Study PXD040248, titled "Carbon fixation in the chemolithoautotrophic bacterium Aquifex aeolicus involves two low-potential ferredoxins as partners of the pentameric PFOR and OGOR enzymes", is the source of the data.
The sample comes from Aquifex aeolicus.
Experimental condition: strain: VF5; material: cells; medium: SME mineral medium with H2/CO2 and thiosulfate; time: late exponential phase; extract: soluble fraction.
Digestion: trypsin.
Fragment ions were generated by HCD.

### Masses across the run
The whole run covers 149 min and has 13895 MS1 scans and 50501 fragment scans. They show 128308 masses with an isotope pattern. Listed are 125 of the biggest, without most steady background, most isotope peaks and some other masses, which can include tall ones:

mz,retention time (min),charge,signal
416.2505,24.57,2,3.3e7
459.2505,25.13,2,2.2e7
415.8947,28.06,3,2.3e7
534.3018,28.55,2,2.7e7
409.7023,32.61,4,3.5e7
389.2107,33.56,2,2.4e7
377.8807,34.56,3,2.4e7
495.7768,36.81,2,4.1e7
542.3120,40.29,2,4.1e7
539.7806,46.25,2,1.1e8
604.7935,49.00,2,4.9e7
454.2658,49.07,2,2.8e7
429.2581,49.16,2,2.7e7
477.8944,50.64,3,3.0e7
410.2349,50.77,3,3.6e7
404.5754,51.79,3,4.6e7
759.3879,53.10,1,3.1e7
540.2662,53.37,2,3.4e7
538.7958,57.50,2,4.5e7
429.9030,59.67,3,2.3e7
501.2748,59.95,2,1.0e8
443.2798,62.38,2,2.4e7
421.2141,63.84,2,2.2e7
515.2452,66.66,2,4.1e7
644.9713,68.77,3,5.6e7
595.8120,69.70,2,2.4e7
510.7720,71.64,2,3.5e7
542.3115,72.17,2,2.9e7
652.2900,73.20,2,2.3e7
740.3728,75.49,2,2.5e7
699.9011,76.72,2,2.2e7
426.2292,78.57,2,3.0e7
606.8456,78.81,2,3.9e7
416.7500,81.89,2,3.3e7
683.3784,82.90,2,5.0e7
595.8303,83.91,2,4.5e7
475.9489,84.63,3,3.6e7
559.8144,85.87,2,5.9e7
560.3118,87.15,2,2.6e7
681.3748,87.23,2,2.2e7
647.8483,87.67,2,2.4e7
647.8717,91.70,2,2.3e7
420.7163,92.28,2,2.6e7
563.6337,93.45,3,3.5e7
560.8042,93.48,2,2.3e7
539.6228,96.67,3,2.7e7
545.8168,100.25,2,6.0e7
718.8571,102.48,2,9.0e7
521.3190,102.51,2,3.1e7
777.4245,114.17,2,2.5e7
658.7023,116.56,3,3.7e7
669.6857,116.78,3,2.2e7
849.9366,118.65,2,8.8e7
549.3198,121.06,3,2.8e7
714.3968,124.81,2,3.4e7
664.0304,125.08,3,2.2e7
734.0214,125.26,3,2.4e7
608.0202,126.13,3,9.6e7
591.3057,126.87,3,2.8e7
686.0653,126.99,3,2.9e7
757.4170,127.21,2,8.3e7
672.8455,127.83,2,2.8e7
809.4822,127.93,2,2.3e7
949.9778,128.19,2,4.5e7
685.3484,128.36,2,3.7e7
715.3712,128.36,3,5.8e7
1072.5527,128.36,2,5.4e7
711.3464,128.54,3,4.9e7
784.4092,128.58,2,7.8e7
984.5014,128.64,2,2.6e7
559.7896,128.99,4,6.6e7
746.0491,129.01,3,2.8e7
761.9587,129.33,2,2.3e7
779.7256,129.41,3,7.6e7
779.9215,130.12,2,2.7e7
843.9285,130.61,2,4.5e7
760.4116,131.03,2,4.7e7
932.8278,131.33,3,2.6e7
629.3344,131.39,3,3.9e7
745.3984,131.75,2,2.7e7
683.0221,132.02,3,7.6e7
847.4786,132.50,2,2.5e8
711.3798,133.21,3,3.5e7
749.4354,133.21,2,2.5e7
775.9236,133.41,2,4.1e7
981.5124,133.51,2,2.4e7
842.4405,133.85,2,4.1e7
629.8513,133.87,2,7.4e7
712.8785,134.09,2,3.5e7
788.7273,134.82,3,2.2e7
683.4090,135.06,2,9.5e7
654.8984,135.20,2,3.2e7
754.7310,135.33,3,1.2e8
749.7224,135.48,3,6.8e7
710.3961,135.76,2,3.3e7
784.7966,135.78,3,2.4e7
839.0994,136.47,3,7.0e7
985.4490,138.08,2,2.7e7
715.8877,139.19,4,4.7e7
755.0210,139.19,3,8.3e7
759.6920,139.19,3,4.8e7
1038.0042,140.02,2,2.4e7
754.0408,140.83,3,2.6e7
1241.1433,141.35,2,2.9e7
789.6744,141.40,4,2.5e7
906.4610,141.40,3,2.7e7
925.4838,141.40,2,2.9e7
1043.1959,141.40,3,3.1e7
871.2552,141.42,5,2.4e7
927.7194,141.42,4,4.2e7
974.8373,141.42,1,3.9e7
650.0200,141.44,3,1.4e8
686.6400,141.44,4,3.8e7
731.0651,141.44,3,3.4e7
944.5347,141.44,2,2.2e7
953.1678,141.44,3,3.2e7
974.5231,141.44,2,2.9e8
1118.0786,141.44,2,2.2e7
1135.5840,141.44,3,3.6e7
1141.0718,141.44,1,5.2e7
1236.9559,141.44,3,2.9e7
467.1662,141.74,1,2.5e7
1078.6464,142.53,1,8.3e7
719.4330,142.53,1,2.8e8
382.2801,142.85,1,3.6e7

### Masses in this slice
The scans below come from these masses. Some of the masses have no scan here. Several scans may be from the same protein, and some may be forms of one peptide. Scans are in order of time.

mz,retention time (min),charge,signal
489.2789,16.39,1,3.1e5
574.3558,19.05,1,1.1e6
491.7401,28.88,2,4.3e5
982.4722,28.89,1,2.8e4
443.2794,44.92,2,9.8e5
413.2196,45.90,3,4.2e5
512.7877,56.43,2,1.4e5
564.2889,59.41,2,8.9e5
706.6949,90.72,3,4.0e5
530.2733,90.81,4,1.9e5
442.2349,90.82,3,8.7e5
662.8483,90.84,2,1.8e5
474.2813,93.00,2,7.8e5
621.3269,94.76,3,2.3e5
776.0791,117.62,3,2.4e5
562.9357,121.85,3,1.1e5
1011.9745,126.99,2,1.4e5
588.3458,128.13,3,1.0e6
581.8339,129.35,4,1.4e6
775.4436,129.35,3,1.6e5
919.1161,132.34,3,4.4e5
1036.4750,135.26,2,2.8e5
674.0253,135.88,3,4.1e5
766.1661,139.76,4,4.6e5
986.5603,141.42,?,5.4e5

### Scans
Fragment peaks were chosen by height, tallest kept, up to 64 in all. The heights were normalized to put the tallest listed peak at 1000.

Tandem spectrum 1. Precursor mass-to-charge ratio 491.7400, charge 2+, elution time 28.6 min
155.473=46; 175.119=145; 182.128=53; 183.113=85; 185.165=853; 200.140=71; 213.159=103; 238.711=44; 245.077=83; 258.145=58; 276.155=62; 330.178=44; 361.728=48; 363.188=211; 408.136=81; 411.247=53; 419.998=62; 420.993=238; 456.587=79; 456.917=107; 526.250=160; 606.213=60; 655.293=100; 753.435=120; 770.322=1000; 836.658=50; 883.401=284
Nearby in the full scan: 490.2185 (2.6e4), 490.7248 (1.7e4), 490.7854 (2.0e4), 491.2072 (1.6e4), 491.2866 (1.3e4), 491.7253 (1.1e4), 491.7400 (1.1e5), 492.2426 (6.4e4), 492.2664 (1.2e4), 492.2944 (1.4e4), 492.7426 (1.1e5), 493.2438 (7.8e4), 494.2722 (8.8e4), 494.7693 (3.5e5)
Marked peaks: y2 = 276.155, y3 = 363.188, y4 = 526.250, y5 = 655.293, y6 = 770.322, y7 = 883.401, b2 = 213.159, y2-H2O = 258.145, a2 = 185.165, internal DE = 245.077
ID: VIDEYSEK
How sure: high, 99%
Protein: Glutamine-dependent NAD(+) synthetase (nadE, O67091)

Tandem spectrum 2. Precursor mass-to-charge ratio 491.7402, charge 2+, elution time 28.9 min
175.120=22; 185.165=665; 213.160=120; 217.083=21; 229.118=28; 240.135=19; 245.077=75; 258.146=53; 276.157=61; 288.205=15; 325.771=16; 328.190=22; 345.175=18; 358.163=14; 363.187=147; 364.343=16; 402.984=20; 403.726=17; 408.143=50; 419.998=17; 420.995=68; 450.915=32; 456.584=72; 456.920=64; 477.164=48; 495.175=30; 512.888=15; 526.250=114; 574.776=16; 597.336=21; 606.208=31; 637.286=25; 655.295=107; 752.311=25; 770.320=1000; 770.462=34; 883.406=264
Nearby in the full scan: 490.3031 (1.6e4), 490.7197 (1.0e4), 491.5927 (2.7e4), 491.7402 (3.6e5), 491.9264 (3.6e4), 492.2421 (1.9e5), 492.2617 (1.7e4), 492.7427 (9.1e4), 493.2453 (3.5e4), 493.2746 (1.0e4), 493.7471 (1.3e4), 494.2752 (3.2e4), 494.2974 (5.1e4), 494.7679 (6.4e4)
Same precursor as scan 1 and at about the same time. Recurring here: that scan's b2, y2, y3, y4, y5, y6 and y7.
Marked peaks: y2 = 276.157, y3 = 363.187, y4 = 526.250, y5 = 655.295, y6 = 770.320, y7 = 883.406, b2 = 213.160, b3 = 328.190, y2-H2O = 258.146, y3-H2O = 345.175, y5-H2O = 637.286, y6-H2O = 752.311, a2 = 185.165, internal SE = 217.083, internal ID = 229.118, internal DE = 245.077, internal IDE = 358.163, internal DEY = 408.143, internal DEYS = 495.175
ID: VIDEYSEK
How sure: high, 99%
Protein: Glutamine-dependent NAD(+) synthetase (nadE, O67091)

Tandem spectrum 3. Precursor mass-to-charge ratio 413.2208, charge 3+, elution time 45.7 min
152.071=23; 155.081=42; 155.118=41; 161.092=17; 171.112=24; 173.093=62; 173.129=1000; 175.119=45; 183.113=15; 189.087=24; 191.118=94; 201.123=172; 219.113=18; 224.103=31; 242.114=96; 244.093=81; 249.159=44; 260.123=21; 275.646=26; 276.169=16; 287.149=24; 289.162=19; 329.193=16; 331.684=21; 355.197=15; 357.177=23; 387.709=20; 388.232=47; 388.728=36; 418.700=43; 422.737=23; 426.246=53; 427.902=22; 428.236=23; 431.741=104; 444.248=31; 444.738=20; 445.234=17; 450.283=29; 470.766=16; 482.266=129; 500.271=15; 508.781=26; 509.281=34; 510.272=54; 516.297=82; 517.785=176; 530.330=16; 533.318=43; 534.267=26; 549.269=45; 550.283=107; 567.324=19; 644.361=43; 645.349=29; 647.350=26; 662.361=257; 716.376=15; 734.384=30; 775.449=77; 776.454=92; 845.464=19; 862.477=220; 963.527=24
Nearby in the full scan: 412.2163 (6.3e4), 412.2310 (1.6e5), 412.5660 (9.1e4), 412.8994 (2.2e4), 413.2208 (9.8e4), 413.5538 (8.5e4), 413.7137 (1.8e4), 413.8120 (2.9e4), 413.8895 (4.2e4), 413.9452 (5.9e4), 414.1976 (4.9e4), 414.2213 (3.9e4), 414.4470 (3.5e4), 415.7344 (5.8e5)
Marked peaks: y1 = 175.119, y2 = 276.169, y4 = 550.283, y4²⁺ = 275.646, y6 = 776.454, y6²⁺ = 388.728, y8²⁺ = 510.272, b2 = 219.113, y7-NH3²⁺ = 444.248, a2 = 191.118
ID: AFDQIIHHTR
How sure: fairly high, 90%
Protein: Glutamine-dependent NAD(+) synthetase (nadE, O67091)

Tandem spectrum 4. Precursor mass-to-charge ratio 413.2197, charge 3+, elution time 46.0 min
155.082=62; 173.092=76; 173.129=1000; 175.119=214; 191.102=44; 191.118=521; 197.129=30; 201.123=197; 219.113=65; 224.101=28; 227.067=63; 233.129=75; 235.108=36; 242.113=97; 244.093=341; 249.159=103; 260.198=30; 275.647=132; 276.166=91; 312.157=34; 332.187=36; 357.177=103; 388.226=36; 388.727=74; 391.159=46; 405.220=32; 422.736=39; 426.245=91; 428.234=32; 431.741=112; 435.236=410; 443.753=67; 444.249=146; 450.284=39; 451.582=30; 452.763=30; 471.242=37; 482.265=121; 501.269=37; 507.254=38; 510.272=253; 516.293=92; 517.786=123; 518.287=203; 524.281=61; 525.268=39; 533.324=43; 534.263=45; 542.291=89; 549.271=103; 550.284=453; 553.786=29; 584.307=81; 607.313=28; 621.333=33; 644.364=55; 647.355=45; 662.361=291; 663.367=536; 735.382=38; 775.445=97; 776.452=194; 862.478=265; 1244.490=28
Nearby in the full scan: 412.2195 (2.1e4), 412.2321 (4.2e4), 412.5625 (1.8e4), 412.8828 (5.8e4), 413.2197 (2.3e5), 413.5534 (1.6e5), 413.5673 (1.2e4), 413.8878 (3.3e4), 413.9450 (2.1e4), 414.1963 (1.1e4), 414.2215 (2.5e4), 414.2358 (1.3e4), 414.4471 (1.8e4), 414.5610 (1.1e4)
Same precursor as scan 3 and at about the same time. Shared peaks include scan 3's b2, y1, y2, y4, y4²⁺, y6, y6²⁺ and y8²⁺.
Marked peaks: y1 = 175.119, y2 = 276.166, y4 = 550.284, y4²⁺ = 275.647, y5 = 663.367, y5²⁺ = 332.187, y6 = 776.452, y6²⁺ = 388.727, y7²⁺ = 452.763, y8²⁺ = 510.272, b2 = 219.113, y7-H2O²⁺ = 443.753, y7-NH3²⁺ = 444.249, y8-H2O²⁺ = 501.269, a2 = 191.118, internal DQI = 357.177, internal FDQ = 391.159
ID: AFDQIIHHTR
How sure: high, 99%
Protein: Glutamine-dependent NAD(+) synthetase (nadE, O67091)

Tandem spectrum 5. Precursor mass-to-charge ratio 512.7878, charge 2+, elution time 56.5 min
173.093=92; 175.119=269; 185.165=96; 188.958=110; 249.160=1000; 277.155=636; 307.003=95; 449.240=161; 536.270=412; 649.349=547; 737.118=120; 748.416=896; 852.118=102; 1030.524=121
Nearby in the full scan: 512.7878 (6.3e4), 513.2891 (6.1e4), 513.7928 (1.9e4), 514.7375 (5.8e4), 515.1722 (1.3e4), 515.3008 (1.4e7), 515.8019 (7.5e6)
Marked peaks: y4 = 449.240, y5 = 536.270, y6 = 649.349, y7 = 748.416, b2 = 277.155, a2 = 249.160
ID: YLVLSTSNK
How sure: high, 98%
Protein: Glutamine-dependent NAD(+) synthetase (nadE, O67091)

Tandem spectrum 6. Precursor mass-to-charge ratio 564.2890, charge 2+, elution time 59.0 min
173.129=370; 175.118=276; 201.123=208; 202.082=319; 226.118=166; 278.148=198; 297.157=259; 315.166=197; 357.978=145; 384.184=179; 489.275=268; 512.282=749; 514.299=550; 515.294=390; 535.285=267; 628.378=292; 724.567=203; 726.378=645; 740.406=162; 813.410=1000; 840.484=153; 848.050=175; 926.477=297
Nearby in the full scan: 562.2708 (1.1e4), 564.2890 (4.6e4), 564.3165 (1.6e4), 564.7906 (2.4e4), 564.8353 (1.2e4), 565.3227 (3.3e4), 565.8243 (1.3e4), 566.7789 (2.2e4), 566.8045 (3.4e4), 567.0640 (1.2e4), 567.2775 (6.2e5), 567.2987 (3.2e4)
Marked peaks: y1 = 175.118, y4 = 514.299, y6 = 726.378, y7 = 813.410, b2 = 202.082, b3 = 315.166, b3-H2O = 297.157, b4-H2O = 384.184, internal SI-CO = 173.129, internal SI = 201.123
ID: NSISPDIPER
How sure: high, 99%
Protein: Glutamine-dependent NAD(+) synthetase (nadE, O67091)

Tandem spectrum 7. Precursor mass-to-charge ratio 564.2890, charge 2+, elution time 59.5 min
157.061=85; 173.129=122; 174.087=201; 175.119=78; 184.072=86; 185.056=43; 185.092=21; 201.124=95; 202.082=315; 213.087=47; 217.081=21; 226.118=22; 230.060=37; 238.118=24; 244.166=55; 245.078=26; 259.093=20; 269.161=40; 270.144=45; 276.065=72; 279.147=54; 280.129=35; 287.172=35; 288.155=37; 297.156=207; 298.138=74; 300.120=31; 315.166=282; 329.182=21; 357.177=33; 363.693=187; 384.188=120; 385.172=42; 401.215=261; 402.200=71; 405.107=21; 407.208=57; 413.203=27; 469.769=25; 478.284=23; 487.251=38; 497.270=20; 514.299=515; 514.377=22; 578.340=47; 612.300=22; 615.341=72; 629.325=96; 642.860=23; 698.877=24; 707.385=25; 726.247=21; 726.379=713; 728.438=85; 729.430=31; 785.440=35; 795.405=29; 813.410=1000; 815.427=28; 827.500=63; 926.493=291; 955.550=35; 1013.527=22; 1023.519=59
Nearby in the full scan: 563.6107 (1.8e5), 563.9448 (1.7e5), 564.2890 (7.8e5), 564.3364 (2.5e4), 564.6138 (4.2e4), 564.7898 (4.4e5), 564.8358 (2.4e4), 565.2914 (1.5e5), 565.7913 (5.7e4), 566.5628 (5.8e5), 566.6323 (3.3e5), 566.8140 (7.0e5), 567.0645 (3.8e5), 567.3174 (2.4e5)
The same precursor as scan 6. Shared peaks include scan 6's b2, b3, y1, y4, y6 and y7.
Marked peaks: y1 = 175.119, y3 = 401.215, y4 = 514.299, y5 = 629.325, y6 = 726.379, y6²⁺ = 363.693, y7 = 813.410, y7²⁺ = 407.208, y8 = 926.493, y9 = 1013.527, b2 = 202.082, b3 = 315.166, b4 = 402.200, y4-NH3 = 497.270, y5-NH3 = 612.300, y7-H2O = 795.405, b2-H2O = 184.072, b2-NH3 = 185.056, b3-H2O = 297.156, b3-NH3 = 298.138, b4-H2O = 384.188, b4-NH3 = 385.172, a2 = 174.087, a3 = 287.172, internal SI-CO = 173.129, internal SP = 185.092, internal SI = 201.124, internal PD = 213.087, internal SIS-H2O = 270.144, internal SIS = 288.155, internal SPD = 300.120, internal ISPD = 413.203
ID: NSISPDIPER
How sure: high, 99%
Protein: Glutamine-dependent NAD(+) synthetase (nadE, O67091)

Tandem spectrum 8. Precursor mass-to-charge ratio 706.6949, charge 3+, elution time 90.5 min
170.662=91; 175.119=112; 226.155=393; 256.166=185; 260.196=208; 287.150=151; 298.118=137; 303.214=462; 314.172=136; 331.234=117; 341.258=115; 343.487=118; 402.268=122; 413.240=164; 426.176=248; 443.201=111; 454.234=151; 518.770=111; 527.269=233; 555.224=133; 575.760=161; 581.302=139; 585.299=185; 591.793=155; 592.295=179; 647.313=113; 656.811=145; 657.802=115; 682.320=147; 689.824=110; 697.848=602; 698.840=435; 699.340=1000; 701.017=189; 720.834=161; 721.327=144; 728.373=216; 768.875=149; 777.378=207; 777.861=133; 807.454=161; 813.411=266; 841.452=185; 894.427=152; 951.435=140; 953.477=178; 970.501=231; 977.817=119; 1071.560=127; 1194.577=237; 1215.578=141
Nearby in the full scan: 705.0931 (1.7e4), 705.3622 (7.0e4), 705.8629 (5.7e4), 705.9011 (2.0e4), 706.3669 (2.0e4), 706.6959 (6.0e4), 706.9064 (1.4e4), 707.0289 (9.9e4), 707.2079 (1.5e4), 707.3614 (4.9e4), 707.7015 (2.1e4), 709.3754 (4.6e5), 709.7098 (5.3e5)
Marked peaks: y2 = 260.196, y3 = 331.234, y4 = 402.268, y7 = 807.454, y10 = 1194.577, b5 = 585.299, b6 = 699.340, b9²⁺ = 527.269, b10²⁺ = 591.793, b12²⁺ = 720.834, b13²⁺ = 777.378, b15²⁺ = 894.427, b6-NH3 = 682.320, b8-NH3²⁺ = 454.234, b11-H2O²⁺ = 647.313, b13-NH3²⁺ = 768.875, precursor-NH3³⁺ = 701.017, internal AAL = 256.166, b10²⁺ iso1 = 592.295
ID: GRIEENPKEEEEIYAALK
How sure: high, 99%
Protein: Glutamine-dependent NAD(+) synthetase (nadE, O67091)

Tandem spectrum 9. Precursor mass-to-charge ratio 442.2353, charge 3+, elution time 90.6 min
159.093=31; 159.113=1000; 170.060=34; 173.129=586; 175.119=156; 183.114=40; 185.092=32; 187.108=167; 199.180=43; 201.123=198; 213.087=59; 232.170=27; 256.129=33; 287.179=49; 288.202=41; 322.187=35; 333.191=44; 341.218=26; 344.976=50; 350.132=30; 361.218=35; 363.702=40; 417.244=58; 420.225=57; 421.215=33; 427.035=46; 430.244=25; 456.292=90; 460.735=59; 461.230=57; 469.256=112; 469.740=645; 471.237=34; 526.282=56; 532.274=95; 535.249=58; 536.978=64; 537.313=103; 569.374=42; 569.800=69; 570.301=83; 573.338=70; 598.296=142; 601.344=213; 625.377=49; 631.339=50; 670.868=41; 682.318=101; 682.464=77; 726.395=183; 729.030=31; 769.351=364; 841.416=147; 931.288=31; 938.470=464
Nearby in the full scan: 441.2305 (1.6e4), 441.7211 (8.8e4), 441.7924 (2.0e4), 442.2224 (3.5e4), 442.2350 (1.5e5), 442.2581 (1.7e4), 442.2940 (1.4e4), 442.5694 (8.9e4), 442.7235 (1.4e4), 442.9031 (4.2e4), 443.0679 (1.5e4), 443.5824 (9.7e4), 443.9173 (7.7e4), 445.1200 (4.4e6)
Marked peaks: y1 = 175.119, y2 = 322.187, y3 = 469.256, y4 = 598.296, y5 = 726.395, y5²⁺ = 363.702, y6 = 841.416, y6²⁺ = 421.215, y7 = 938.470, y7²⁺ = 469.740, y8²⁺ = 526.282, y9²⁺ = 569.800, b2 = 187.108, y7-H2O²⁺ = 460.735, y7-NH3²⁺ = 461.230, b3-H2O = 256.129, a2 = 159.113, internal PD-CO = 185.092, internal PD = 213.087, y9²⁺ iso1 = 570.301
ID: SVSLPDKEFFR
How sure: high, 99%
Protein: Glutamine-dependent NAD(+) synthetase (nadE, O67091)
Likely interfering peptide: ISFDSWK [z=2] - b2 = 201.123, y2 = 333.191, y3 = 420.225, y4 = 535.249, y5 = 682.318, y6 = 769.351

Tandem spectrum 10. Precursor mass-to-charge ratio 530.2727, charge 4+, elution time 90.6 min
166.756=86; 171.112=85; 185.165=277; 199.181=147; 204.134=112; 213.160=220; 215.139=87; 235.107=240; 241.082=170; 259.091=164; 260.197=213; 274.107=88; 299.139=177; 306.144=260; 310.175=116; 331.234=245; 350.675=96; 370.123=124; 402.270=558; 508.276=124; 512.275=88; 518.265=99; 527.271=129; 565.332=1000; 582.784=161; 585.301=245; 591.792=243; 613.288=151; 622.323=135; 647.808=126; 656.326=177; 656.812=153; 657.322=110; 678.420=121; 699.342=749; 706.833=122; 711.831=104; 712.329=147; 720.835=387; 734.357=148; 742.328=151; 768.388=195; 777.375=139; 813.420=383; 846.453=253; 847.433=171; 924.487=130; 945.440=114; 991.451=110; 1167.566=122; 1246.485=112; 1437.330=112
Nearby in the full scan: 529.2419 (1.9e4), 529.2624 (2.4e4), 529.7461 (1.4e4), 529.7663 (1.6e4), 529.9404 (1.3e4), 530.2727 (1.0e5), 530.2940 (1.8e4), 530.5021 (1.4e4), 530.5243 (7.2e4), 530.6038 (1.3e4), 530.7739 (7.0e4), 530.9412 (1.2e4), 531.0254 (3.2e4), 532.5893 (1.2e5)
The same neutral mass as scan 8, in a different charge state and at about the same time. Shared peaks include scan 8's b6, b9²⁺, b10²⁺, b12²⁺, b13²⁺, y2, y3 and y4.
Marked peaks: y2 = 260.197, y3 = 331.234, y4 = 402.270, y5 = 565.332, y6 = 678.420, b5 = 585.301, b6 = 699.342, b8 = 924.487, b9²⁺ = 527.271, b10²⁺ = 591.792, b12²⁺ = 720.835, b13²⁺ = 777.375, b9-H2O²⁺ = 518.265, b10-H2O²⁺ = 582.784, b12-H2O²⁺ = 711.831, b12-NH3²⁺ = 712.329, internal YA = 235.107, internal EE-H2O = 241.082, internal EE = 259.091, internal YAA = 306.144, internal PKEEEE = 742.328
ID: GRIEENPKEEEEIYAALK
How sure: high, 99%
Protein: Glutamine-dependent NAD(+) synthetase (nadE, O67091)

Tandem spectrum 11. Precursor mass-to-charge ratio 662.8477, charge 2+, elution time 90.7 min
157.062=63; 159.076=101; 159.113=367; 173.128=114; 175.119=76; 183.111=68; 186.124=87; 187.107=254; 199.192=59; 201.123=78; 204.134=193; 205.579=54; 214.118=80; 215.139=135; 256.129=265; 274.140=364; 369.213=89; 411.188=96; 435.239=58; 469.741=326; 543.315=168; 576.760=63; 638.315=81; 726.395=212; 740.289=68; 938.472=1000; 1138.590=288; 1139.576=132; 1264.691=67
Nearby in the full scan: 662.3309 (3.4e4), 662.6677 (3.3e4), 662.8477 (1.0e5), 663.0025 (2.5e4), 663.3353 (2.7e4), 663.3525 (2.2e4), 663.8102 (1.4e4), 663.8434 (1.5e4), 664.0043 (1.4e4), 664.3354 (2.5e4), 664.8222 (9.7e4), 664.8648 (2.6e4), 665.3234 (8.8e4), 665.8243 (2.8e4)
The same neutral mass as scan 9, at another charge and at about the same time. Recurring here: scan 9's b2, y1, y5, y7 and y7²⁺.
Marked peaks: y1 = 175.119, y5 = 726.395, y7 = 938.472, y7²⁺ = 469.741, y9 = 1138.590, b2 = 187.107, b3 = 274.140, b3-H2O = 256.129, b4-H2O = 369.213, a2 = 159.113, internal SL-CO = 173.128, internal SL-H2O = 183.111, internal SL = 201.123
ID: SVSLPDKEFFR
How sure: high, 99%
Protein: Glutamine-dependent NAD(+) synthetase (nadE, O67091)

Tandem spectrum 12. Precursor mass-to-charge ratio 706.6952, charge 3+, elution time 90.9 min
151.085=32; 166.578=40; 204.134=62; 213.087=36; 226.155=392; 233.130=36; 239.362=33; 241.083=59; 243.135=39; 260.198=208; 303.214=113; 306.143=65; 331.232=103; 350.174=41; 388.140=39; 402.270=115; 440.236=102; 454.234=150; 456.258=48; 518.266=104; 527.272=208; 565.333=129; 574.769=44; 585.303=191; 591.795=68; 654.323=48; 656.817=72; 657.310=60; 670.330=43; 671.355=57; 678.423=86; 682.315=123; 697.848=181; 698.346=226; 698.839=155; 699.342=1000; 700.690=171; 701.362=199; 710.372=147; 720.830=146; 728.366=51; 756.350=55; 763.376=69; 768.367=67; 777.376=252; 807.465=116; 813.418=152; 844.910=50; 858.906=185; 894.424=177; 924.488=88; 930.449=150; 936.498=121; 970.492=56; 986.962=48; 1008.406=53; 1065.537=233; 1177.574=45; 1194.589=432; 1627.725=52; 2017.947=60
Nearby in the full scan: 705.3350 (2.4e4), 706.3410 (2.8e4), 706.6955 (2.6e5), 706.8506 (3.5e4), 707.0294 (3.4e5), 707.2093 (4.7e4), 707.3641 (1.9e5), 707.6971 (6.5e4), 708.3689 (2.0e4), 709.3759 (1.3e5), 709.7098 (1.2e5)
Same precursor as scan 8 and at about the same time. The peaks in common include that scan's b12²⁺, b13²⁺, b15²⁺, y2, y3, y4, y7 and y10.
Marked peaks: y2 = 260.198, y3 = 331.232, y4 = 402.270, y5 = 565.333, y6 = 678.423, y7 = 807.465, y8 = 936.498, y9 = 1065.537, y10 = 1194.589, y12²⁺ = 710.372, b4 = 456.258, b5 = 585.303, b6 = 699.342, b6²⁺ = 350.174, b8 = 924.488, b9²⁺ = 527.272, b10²⁺ = 591.795, b12²⁺ = 720.830, b13²⁺ = 777.376, b14²⁺ = 858.906, b15²⁺ = 894.424, y10-NH3 = 1177.574, y12-H2O²⁺ = 701.362, b6-NH3 = 682.315, b8-NH3²⁺ = 454.234, b9-H2O²⁺ = 518.266, b13-H2O²⁺ = 768.367, precursor-H2O³⁺ = 700.690, internal PK = 226.155, internal IE = 243.135, internal YAA = 306.143
ID: GRIEENPKEEEEIYAALK
How sure: high, 99%
Protein: Glutamine-dependent NAD(+) synthetase (nadE, O67091)

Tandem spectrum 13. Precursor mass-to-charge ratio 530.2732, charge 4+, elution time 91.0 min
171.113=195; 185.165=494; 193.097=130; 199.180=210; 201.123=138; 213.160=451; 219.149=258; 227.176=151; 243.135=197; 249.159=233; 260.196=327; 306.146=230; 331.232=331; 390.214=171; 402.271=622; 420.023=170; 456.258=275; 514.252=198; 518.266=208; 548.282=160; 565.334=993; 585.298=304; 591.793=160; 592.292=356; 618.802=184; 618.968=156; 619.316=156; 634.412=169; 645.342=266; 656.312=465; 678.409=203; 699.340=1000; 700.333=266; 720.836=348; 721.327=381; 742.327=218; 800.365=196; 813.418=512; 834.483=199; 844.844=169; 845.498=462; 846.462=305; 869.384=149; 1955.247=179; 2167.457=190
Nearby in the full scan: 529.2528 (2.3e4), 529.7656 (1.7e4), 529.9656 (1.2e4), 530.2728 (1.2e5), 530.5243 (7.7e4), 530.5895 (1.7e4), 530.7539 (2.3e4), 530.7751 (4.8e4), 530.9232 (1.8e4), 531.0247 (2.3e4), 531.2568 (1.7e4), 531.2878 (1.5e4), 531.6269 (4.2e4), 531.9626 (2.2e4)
Same neutral mass as scan 12, at another charge and at about the same time. The peaks in common include scan 12's b6, b10²⁺, b12²⁺, y2, y3, y4, y5 and y6.
Marked peaks: y2 = 260.196, y3 = 331.232, y4 = 402.271, y5 = 565.334, y6 = 678.409, b4 = 456.258, b5 = 585.298, b6 = 699.340, b10²⁺ = 591.793, b11²⁺ = 656.312, b12²⁺ = 720.836, b9-H2O²⁺ = 518.266, internal YAA = 306.146, internal PKEEEE = 742.327
ID: GRIEENPKEEEEIYAALK
How sure: high, 99%
Protein: Glutamine-dependent NAD(+) synthetase (nadE, O67091)

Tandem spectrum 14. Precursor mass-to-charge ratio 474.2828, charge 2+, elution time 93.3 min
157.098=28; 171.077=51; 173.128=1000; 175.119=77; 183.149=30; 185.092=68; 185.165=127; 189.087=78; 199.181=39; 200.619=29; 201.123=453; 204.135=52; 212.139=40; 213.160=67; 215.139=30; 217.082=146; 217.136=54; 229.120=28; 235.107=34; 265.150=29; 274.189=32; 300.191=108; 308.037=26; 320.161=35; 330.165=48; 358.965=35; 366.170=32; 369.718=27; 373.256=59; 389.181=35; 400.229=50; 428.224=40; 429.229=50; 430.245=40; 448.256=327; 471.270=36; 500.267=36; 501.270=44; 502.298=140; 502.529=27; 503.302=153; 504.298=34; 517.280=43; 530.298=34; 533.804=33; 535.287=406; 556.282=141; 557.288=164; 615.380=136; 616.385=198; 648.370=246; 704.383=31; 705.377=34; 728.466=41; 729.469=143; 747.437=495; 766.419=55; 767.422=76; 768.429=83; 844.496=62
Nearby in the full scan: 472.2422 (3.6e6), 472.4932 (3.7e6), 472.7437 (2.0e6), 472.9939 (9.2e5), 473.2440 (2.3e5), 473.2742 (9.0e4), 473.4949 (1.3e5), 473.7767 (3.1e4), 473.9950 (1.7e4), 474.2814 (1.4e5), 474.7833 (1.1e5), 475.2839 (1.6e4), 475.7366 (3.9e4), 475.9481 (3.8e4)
Marked peaks: y2 = 204.135, y4 = 448.256, y5 = 535.287, y6 = 648.370, y7 = 747.437, b2 = 201.123, b3 = 300.191, y4-H2O = 430.245, y5-H2O = 517.280, a2 = 173.128, internal SP-CO = 157.098, internal SP = 185.092, internal IV-CO = 185.165, internal IV = 213.160, internal SPFG = 389.181
ID: SIVISPFGK
How sure: high, 99%
Protein: Glutamine-dependent NAD(+) synthetase (nadE, O67091)

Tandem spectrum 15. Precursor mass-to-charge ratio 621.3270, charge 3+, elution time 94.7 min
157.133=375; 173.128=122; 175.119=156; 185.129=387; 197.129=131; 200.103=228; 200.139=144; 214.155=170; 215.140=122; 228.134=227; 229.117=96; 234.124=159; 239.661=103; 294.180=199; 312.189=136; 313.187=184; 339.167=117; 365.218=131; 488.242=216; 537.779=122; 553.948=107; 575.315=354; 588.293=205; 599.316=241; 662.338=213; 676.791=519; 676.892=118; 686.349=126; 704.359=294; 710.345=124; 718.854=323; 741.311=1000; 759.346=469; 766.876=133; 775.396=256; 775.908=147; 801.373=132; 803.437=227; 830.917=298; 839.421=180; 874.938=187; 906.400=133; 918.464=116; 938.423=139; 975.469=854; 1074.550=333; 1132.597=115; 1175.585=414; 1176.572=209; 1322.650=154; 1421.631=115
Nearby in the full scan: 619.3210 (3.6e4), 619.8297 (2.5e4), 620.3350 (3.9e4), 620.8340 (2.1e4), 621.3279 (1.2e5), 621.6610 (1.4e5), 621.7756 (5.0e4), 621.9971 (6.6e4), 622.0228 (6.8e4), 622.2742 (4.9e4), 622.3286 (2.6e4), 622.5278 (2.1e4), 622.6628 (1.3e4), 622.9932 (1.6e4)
Marked peaks: y5 = 575.315, y6 = 704.359, y7 = 803.437, y8 = 918.464, y9 = 975.469, y9²⁺ = 488.242, y10 = 1074.550, y10²⁺ = 537.779, y11 = 1175.585, y11²⁺ = 588.293, y12 = 1322.650, y13²⁺ = 718.854, y14²⁺ = 775.396, y15²⁺ = 839.421, y16²⁺ = 874.938, b2 = 185.129, b3 = 313.187, y6-H2O = 686.349, y13-NH3²⁺ = 710.345, y14-NH3²⁺ = 766.876, y15-NH3²⁺ = 830.917, a2 = 157.133, internal AQ = 200.103, internal LN-CO = 200.139, internal LN = 228.134, internal VE = 229.117
ID: LAQLNFTVGDVEGNKEK
How sure: high, 99%
Protein: Glutamine-dependent NAD(+) synthetase (nadE, O67091)

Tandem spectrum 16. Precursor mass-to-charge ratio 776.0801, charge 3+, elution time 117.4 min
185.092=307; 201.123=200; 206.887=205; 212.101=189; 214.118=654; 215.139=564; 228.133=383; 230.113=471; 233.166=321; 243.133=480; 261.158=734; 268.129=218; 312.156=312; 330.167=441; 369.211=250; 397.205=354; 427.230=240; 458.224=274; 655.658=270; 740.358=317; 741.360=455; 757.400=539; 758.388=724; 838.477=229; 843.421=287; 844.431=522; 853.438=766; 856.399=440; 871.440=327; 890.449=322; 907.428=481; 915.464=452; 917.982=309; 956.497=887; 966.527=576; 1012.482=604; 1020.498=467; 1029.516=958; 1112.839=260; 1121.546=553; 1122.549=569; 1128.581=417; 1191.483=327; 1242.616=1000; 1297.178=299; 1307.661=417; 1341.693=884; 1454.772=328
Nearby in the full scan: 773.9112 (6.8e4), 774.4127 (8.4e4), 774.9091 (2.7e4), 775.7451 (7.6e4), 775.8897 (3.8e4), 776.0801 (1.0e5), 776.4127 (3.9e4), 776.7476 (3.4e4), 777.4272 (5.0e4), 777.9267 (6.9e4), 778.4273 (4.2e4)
Marked peaks: y2 = 261.158, y6 = 757.400, y7 = 844.431, y8 = 915.464, y9 = 1029.516, y10 = 1128.581, y11 = 1242.616, y12 = 1341.693, y13 = 1454.772, y18²⁺ = 956.497, b2 = 230.113, b9 = 871.440, y9-NH3 = 1012.482, b2-H2O = 212.101, b4-NH3 = 397.205, b8-H2O = 740.358, b9-H2O = 853.438, b10-H2O = 966.527, internal SP = 185.092, internal LS = 201.123, internal VN = 214.118, internal EL-CO = 215.139, internal EL = 243.133, internal VNVN = 427.230, b8-H2O iso1 = 741.360
ID: QTALSGAELIVNVNASPYHVNK as its M+1 isotope
How sure: high, 99%
Protein: Glutamine-dependent NAD(+) synthetase (nadE, O67091)

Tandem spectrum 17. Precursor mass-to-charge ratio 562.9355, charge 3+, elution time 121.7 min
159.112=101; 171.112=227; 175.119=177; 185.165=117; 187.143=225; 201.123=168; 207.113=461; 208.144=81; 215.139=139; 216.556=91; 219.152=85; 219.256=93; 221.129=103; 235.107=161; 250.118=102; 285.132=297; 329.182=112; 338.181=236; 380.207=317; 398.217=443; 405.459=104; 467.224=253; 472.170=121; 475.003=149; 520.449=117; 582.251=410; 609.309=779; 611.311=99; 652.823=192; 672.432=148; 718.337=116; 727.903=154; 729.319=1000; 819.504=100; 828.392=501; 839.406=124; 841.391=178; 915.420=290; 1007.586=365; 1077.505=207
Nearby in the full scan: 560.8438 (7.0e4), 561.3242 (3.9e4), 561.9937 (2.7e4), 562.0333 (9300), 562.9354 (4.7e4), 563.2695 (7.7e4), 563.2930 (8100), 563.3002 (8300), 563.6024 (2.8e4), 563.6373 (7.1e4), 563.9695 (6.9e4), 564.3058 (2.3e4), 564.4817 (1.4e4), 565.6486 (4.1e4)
Marked peaks: y1 = 175.119, y2 = 338.181, y3 = 467.224, y4 = 582.251, y5 = 729.319, y6 = 828.392, y7 = 915.420, b2 = 285.132, b3 = 398.217, b5 = 609.309, b3-H2O = 380.207, b7-H2O = 841.391
ID: HFLPNYSVFDEYR
How sure: high, 99%
Protein: Glutamine-dependent NAD(+) synthetase (nadE, O67091)

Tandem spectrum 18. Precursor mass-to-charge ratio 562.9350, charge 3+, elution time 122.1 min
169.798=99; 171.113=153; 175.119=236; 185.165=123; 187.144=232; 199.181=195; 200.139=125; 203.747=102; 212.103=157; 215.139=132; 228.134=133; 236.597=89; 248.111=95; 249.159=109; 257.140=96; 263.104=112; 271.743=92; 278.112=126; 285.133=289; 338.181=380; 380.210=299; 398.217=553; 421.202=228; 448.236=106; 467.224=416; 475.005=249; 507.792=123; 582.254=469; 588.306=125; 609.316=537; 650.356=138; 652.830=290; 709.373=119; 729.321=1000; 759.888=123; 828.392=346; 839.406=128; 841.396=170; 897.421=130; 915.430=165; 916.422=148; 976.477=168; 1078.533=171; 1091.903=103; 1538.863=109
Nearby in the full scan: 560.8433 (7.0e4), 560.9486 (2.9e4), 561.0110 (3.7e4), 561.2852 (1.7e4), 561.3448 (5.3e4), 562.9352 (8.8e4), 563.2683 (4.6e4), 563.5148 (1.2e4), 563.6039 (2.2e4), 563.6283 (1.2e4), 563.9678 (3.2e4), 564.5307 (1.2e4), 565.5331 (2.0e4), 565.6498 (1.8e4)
Same precursor as scan 17 and at about the same time. Shared peaks include scan 17's b5, y1, y2, y3, y4, y5, y6 and y7.
Marked peaks: y1 = 175.119, y2 = 338.181, y3 = 467.224, y4 = 582.254, y5 = 729.321, y6 = 828.392, y7 = 915.430, b2 = 285.133, b3 = 398.217, b5 = 609.316, y7-H2O = 897.421, b3-H2O = 380.210, b7-H2O = 841.396, b7-H2O²⁺ = 421.202, a2 = 257.140, internal PN = 212.103, internal FD = 263.104, internal NY = 278.112
ID: HFLPNYSVFDEYR
How sure: high, 99%
Protein: Glutamine-dependent NAD(+) synthetase (nadE, O67091)

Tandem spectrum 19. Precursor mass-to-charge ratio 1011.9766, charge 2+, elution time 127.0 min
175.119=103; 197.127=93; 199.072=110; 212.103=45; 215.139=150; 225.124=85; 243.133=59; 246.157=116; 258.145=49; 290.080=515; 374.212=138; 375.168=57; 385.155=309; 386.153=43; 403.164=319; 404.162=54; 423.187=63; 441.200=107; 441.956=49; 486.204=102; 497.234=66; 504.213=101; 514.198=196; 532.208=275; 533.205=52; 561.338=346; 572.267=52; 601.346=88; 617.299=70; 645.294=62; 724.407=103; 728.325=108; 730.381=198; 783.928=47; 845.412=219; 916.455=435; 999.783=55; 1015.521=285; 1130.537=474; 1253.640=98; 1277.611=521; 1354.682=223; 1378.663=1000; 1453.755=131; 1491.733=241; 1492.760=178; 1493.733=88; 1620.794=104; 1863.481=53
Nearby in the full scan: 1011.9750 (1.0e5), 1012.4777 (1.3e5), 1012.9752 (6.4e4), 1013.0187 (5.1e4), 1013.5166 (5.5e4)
Marked peaks: y1 = 175.119, y2 = 246.157, y3 = 374.212, y5 = 601.346, y6 = 730.381, y7 = 845.412, y8 = 916.455, y9 = 1015.521, y10 = 1130.537, y11 = 1277.611, y12 = 1378.663, y13 = 1491.733, y14 = 1620.794, b2 = 243.133, b3 = 403.164, b4 = 532.208, b5 = 645.294, b2-H2O = 225.124, b3-H2O = 385.155, b4-H2O = 514.198, b6-H2O = 728.325, a2 = 215.139, a3 = 375.168, a4 = 504.213, a5 = 617.299, internal C(cam)E = 290.080
ID: EIC(cam)EITFDVADENIQAR
How sure: high, 99%
Protein: Glutamine-dependent NAD(+) synthetase (nadE, O67091)

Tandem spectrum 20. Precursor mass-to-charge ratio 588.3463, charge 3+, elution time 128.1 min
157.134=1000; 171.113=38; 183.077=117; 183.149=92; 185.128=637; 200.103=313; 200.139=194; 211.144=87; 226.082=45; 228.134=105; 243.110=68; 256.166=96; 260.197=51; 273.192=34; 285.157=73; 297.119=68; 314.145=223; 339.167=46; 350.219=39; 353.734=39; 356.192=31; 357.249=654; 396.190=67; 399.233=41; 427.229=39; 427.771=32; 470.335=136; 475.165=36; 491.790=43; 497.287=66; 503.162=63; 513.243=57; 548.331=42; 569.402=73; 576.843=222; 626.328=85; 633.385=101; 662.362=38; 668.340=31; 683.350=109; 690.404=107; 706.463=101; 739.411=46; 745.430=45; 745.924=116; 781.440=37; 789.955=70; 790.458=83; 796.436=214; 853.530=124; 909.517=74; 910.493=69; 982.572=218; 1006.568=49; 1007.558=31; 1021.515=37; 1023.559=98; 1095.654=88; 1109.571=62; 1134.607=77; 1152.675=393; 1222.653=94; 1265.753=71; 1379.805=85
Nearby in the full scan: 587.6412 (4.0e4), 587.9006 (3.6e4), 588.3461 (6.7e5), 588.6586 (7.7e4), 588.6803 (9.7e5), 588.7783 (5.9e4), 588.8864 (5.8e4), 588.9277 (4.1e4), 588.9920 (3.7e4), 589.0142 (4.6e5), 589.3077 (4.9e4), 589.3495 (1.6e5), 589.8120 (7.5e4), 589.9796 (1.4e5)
Marked peaks: y2 = 260.197, y3 = 357.249, y4 = 470.335, y5 = 569.402, y6 = 706.463, y6²⁺ = 353.734, y7 = 853.530, y8 = 982.572, y8²⁺ = 491.790, y9 = 1095.654, y9²⁺ = 548.331, y10 = 1152.675, y10²⁺ = 576.843, y11 = 1265.753, y11²⁺ = 633.385, y12 = 1379.805, y12²⁺ = 690.404, y14²⁺ = 789.955, b2 = 185.128, b3 = 256.166, b9 = 910.493, y13-H2O²⁺ = 745.430, y13-NH3²⁺ = 745.924, y14-NH3²⁺ = 781.440, a2 = 157.134, internal LG = 171.113, internal IP-CO = 183.149, internal AQ = 200.103, internal NL-CO = 200.139, internal IP = 211.144, internal NL = 228.134, internal QN = 243.110, internal NLG = 285.157, internal AQN = 314.145, internal HVI = 350.219, internal QNL = 356.192, internal LAQN = 427.229, internal FHVI = 497.287, internal EFHV = 513.243, y14²⁺ iso1 = 790.458
ID: ALAQNLGIEFHVIPIK
How sure: high, 99%
Protein: Glutamine-dependent NAD(+) synthetase (nadE, O67091)

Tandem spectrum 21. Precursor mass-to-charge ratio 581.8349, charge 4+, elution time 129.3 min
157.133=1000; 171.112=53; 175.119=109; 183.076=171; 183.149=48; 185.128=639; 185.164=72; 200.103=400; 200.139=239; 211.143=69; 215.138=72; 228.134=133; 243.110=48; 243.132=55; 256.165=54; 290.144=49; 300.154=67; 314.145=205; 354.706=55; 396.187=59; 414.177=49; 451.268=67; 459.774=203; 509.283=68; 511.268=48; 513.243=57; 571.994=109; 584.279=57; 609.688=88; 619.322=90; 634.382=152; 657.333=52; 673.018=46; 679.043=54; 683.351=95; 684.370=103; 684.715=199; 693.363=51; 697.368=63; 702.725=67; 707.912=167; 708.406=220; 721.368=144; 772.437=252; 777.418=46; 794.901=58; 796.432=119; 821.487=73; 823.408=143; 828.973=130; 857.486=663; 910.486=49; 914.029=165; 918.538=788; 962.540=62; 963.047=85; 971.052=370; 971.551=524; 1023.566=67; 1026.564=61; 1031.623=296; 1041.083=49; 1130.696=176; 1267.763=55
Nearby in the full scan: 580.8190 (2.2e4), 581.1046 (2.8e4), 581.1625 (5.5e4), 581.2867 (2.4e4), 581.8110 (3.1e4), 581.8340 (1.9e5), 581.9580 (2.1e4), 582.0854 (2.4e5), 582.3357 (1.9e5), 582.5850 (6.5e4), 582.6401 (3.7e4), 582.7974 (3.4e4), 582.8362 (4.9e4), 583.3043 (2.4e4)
Against scan 20, this peptide measures about 561.29 Da heavier. Shared peaks include that scan's b2 and b3. Shifted by that mass: scan 20's y2 to 821.487 (y6 here), y3 to 918.538 (y7 here), y4 to 1031.623 (y8 here), y5 to 1130.696 (y9 here), y6 to 1267.763 (y10 here).
Marked peaks: y1 = 175.119, y3 = 451.268, y5 = 708.406, y5²⁺ = 354.706, y6 = 821.487, y7 = 918.538, y7²⁺ = 459.774, y8 = 1031.623, y9 = 1130.696, y10 = 1267.763, y10²⁺ = 634.382, y11²⁺ = 707.912, y12²⁺ = 772.437, y13²⁺ = 828.973, y14²⁺ = 857.486, y14³⁺ = 571.994, y15²⁺ = 914.029, y15³⁺ = 609.688, y16²⁺ = 971.052, b2 = 185.128, b3 = 256.165, y16-NH3²⁺ = 962.540, y17-NH3²⁺ = 1026.564, a2 = 157.133, internal LG = 171.112, internal IP-CO = 183.149, internal AQ = 200.103, internal NL-CO = 200.139, internal IP = 211.143, internal IE-CO = 215.138, internal NL = 228.134, internal QN = 243.110, internal IE = 243.132, internal GIE = 300.154, internal AQN = 314.145, internal EFH = 414.177, internal EFHV = 513.243, y16-NH3²⁺ iso1 = 963.047, y16²⁺ iso1 = 971.551
ID: ALAQNLGIEFHVIPIKEIYR
How sure: high, 99%
Protein: Glutamine-dependent NAD(+) synthetase (nadE, O67091)

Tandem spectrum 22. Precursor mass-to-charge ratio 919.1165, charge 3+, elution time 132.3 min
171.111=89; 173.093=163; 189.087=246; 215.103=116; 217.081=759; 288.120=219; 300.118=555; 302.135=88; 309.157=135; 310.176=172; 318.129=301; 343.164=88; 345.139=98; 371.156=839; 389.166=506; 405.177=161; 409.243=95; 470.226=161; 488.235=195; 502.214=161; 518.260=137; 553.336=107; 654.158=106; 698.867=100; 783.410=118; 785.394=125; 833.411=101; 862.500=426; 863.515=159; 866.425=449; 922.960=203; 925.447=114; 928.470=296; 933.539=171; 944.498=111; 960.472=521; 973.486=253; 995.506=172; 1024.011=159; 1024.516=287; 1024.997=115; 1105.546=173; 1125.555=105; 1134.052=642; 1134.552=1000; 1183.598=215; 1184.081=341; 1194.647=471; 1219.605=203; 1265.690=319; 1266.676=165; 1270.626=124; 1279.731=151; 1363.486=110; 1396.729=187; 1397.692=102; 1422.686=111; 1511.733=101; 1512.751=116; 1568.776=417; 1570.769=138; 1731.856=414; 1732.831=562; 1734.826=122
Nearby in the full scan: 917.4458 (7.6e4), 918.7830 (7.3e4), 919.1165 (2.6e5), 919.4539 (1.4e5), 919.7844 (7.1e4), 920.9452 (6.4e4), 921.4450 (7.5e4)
Marked peaks: y2 = 310.176, y3 = 409.243, y7 = 862.500, y8 = 933.539, y11 = 1194.647, y12 = 1265.690, y13 = 1396.729, y13²⁺ = 698.867, y15 = 1568.776, y16 = 1731.856, y16²⁺ = 866.425, y17²⁺ = 922.960, y18²⁺ = 973.486, y19²⁺ = 1024.011, y20²⁺ = 1105.546, y21²⁺ = 1134.052, y22²⁺ = 1183.598, b2 = 217.081, b3 = 318.129, b4 = 389.166, b5 = 488.235, y21-NH3²⁺ = 1125.555, b3-H2O = 300.118, b4-H2O = 371.156, b5-H2O = 470.226, a2 = 189.087, internal AV = 171.111, internal TA = 173.093, internal DV = 215.103, internal ETA = 302.135, internal PIKDV = 553.336, y19²⁺ iso1 = 1024.516, y21²⁺ iso1 = 1134.552
ID: SETAVGYTTIYGDMAGGFAPIKDVYK as its M+1 isotope
How sure: high, 99%
Protein: Glutamine-dependent NAD(+) synthetase (nadE, O67091)

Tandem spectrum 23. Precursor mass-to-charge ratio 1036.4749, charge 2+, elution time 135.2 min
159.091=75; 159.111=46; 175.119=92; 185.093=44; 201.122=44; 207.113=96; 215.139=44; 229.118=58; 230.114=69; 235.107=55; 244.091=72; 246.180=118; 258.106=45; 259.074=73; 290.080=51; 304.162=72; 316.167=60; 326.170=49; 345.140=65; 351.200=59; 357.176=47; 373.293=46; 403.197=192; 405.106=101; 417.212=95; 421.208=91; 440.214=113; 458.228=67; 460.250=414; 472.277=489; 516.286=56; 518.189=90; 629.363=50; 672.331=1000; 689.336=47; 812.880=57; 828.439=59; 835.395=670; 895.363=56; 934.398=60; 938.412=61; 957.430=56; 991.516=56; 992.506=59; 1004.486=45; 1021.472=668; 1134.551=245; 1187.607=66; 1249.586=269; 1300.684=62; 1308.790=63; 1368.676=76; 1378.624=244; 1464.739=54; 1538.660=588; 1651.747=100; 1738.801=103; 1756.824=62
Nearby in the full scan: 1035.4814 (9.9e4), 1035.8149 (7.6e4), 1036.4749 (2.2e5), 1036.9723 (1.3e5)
Marked peaks: y1 = 175.119, y2 = 304.162, y4 = 460.250, y6 = 672.331, y7 = 835.395, y8 = 1021.472, y9 = 1134.551, y10 = 1249.586, y11 = 1378.624, y12 = 1538.660, y13 = 1651.747, b4 = 421.208, b3-H2O = 316.167, b4-H2O = 403.197, b5-H2O = 516.286, a2 = 159.111, internal SI = 201.122, internal SF-CO = 207.113, internal DI = 229.118, internal SF = 235.107, internal C(cam)E = 290.080, internal C(cam)ED = 405.106, internal IC(cam)ED = 518.189, immonium W = 159.091
ID: VSFSIC(cam)EDIWYPDGVER
How sure: high, 99%
Protein: Glutamine-dependent NAD(+) synthetase (nadE, O67091)

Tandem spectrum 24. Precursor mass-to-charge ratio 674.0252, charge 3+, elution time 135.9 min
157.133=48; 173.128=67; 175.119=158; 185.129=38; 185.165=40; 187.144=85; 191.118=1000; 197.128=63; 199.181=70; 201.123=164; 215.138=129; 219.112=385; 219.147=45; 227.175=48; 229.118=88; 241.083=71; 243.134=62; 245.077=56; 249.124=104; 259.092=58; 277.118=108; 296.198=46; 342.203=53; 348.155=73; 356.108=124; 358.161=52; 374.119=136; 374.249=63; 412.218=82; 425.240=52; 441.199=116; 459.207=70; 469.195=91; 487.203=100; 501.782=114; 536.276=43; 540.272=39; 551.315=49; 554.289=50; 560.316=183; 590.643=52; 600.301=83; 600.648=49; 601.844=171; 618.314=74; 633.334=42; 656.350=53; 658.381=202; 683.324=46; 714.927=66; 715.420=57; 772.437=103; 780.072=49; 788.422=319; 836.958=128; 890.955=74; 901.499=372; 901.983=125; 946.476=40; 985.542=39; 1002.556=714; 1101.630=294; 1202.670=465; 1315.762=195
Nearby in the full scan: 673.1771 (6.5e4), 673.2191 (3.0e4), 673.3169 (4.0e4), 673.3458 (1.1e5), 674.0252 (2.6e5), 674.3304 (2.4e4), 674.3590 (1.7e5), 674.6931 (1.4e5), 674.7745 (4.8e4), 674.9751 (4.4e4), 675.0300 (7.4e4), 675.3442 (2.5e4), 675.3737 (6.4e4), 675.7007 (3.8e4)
Marked peaks: y1 = 175.119, y3 = 374.249, y5 = 560.316, y7 = 788.422, y8 = 901.499, y9 = 1002.556, y9²⁺ = 501.782, y10 = 1101.630, y10²⁺ = 551.315, y11 = 1202.670, y11²⁺ = 601.844, y12 = 1315.762, y12²⁺ = 658.381, y13²⁺ = 714.927, y14²⁺ = 772.437, y15²⁺ = 836.958, b2 = 219.112, b3 = 348.155, y9-NH3 = 985.542, a2 = 191.118, internal TV-CO = 173.128, internal LT-CO = 187.144, internal LT-H2O = 197.128, internal IL-CO = 199.181, internal TV = 201.123, internal LT = 215.138, internal IL = 227.175, internal DI = 229.118, internal EE-H2O = 241.083, internal ED = 245.077, internal FE-CO = 249.124, internal EE = 259.092, internal FE = 277.118, internal DIL = 342.203, internal EED-H2O = 356.108, internal EDI = 358.161, internal EED = 374.119, internal EEDI = 487.203
ID: AFEEDILTVTLDLGEAKR
How sure: high, 99%
Protein: Glutamine-dependent NAD(+) synthetase (nadE, O67091)

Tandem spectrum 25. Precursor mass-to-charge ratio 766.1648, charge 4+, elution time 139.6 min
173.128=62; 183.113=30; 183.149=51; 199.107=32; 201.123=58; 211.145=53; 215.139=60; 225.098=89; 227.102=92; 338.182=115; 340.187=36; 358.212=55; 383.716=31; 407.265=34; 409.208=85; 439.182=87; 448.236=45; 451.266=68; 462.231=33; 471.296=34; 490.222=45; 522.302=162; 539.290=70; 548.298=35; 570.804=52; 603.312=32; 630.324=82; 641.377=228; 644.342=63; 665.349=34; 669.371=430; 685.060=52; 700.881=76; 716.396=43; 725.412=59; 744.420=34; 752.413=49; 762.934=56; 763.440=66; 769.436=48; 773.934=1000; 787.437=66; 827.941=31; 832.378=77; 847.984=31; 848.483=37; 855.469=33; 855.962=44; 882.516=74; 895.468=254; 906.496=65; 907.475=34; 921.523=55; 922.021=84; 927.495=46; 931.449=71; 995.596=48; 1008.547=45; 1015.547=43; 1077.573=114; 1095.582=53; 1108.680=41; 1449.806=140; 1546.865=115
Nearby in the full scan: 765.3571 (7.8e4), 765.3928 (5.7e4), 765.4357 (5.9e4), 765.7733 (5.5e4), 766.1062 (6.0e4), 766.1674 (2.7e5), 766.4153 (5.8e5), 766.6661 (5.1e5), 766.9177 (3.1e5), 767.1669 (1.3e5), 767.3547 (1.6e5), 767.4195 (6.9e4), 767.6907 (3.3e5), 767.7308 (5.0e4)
Marked peaks: y3 = 407.265, y5 = 641.377, y6 = 769.436, y7 = 882.516, y8 = 995.596, y9 = 1108.680, y12 = 1449.806, y12²⁺ = 725.412, y13 = 1546.865, y13²⁺ = 773.934, y14²⁺ = 855.469, y16²⁺ = 927.495, b2 = 225.098, b3 = 338.182, b4 = 451.266, b5 = 522.302, b6 = 669.371, b7²⁺ = 383.716, b8 = 895.468, b8²⁺ = 448.236, b9 = 1008.547, b10 = 1095.582, b10²⁺ = 548.298, y6-NH3 = 752.413, y12-H2O²⁺ = 716.396, b10-H2O = 1077.573, b10-H2O²⁺ = 539.290, internal LS-CO = 173.128, internal LS-H2O = 183.113, internal PE-CO = 199.107, internal LS = 201.123, internal PE = 227.102, internal PEL = 340.187, internal PPED = 439.182, internal PPEDLL = 665.349
ID: SHIIAFPELSLSGYPPEDLLLQPHFLK
How sure: high, 99%
Protein: Glutamine-dependent NAD(+) synthetase (nadE, O67091)

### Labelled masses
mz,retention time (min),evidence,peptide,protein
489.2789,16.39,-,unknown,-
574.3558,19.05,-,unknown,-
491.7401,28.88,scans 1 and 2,VIDEYSEK,nadE
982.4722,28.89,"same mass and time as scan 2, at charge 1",VIDEYSEK,nadE
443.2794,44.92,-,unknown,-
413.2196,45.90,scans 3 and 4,AFDQIIHHTR,nadE
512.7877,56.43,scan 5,YLVLSTSNK,nadE
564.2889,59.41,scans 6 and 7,NSISPDIPER,nadE
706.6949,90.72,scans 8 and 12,GRIEENPKEEEEIYAALK,nadE
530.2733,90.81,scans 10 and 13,GRIEENPKEEEEIYAALK,nadE
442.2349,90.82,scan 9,SVSLPDKEFFR,nadE
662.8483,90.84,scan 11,SVSLPDKEFFR,nadE
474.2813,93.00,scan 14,SIVISPFGK,nadE
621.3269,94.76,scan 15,LAQLNFTVGDVEGNKEK,nadE
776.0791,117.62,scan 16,QTALSGAELIVNVNASPYHVNK as its M+1 isotope,nadE
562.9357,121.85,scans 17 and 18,HFLPNYSVFDEYR,nadE
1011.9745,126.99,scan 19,EIC(cam)EITFDVADENIQAR,nadE
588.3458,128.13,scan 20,ALAQNLGIEFHVIPIK,nadE
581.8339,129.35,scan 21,ALAQNLGIEFHVIPIKEIYR,nadE
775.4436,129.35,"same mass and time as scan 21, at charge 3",ALAQNLGIEFHVIPIKEIYR,nadE
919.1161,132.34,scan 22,SETAVGYTTIYGDMAGGFAPIKDVYK as its M+1 isotope,nadE
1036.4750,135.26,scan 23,VSFSIC(cam)EDIWYPDGVER,nadE
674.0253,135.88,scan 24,AFEEDILTVTLDLGEAKR,nadE
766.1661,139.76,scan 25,SHIIAFPELSLSGYPPEDLLLQPHFLK,nadE
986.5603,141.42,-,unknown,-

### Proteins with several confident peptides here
- Scans 1, 2, 3, 4, 5, 6, 7, 8, 9, 10, 11, 12, 13, 14, 15, 16, 17, 18, 19, 20, 21, 22, 23, 24 and 25: 17 peptides of Glutamine-dependent NAD(+) synthetase (nadE, O67091). These scans cover residues 6-22, 26-60, 65-74, 110-122, 140-178, 215-223, 230-247, 270-298, 359-378, 387-403, 418-452 and 463-472 of its 567 residues.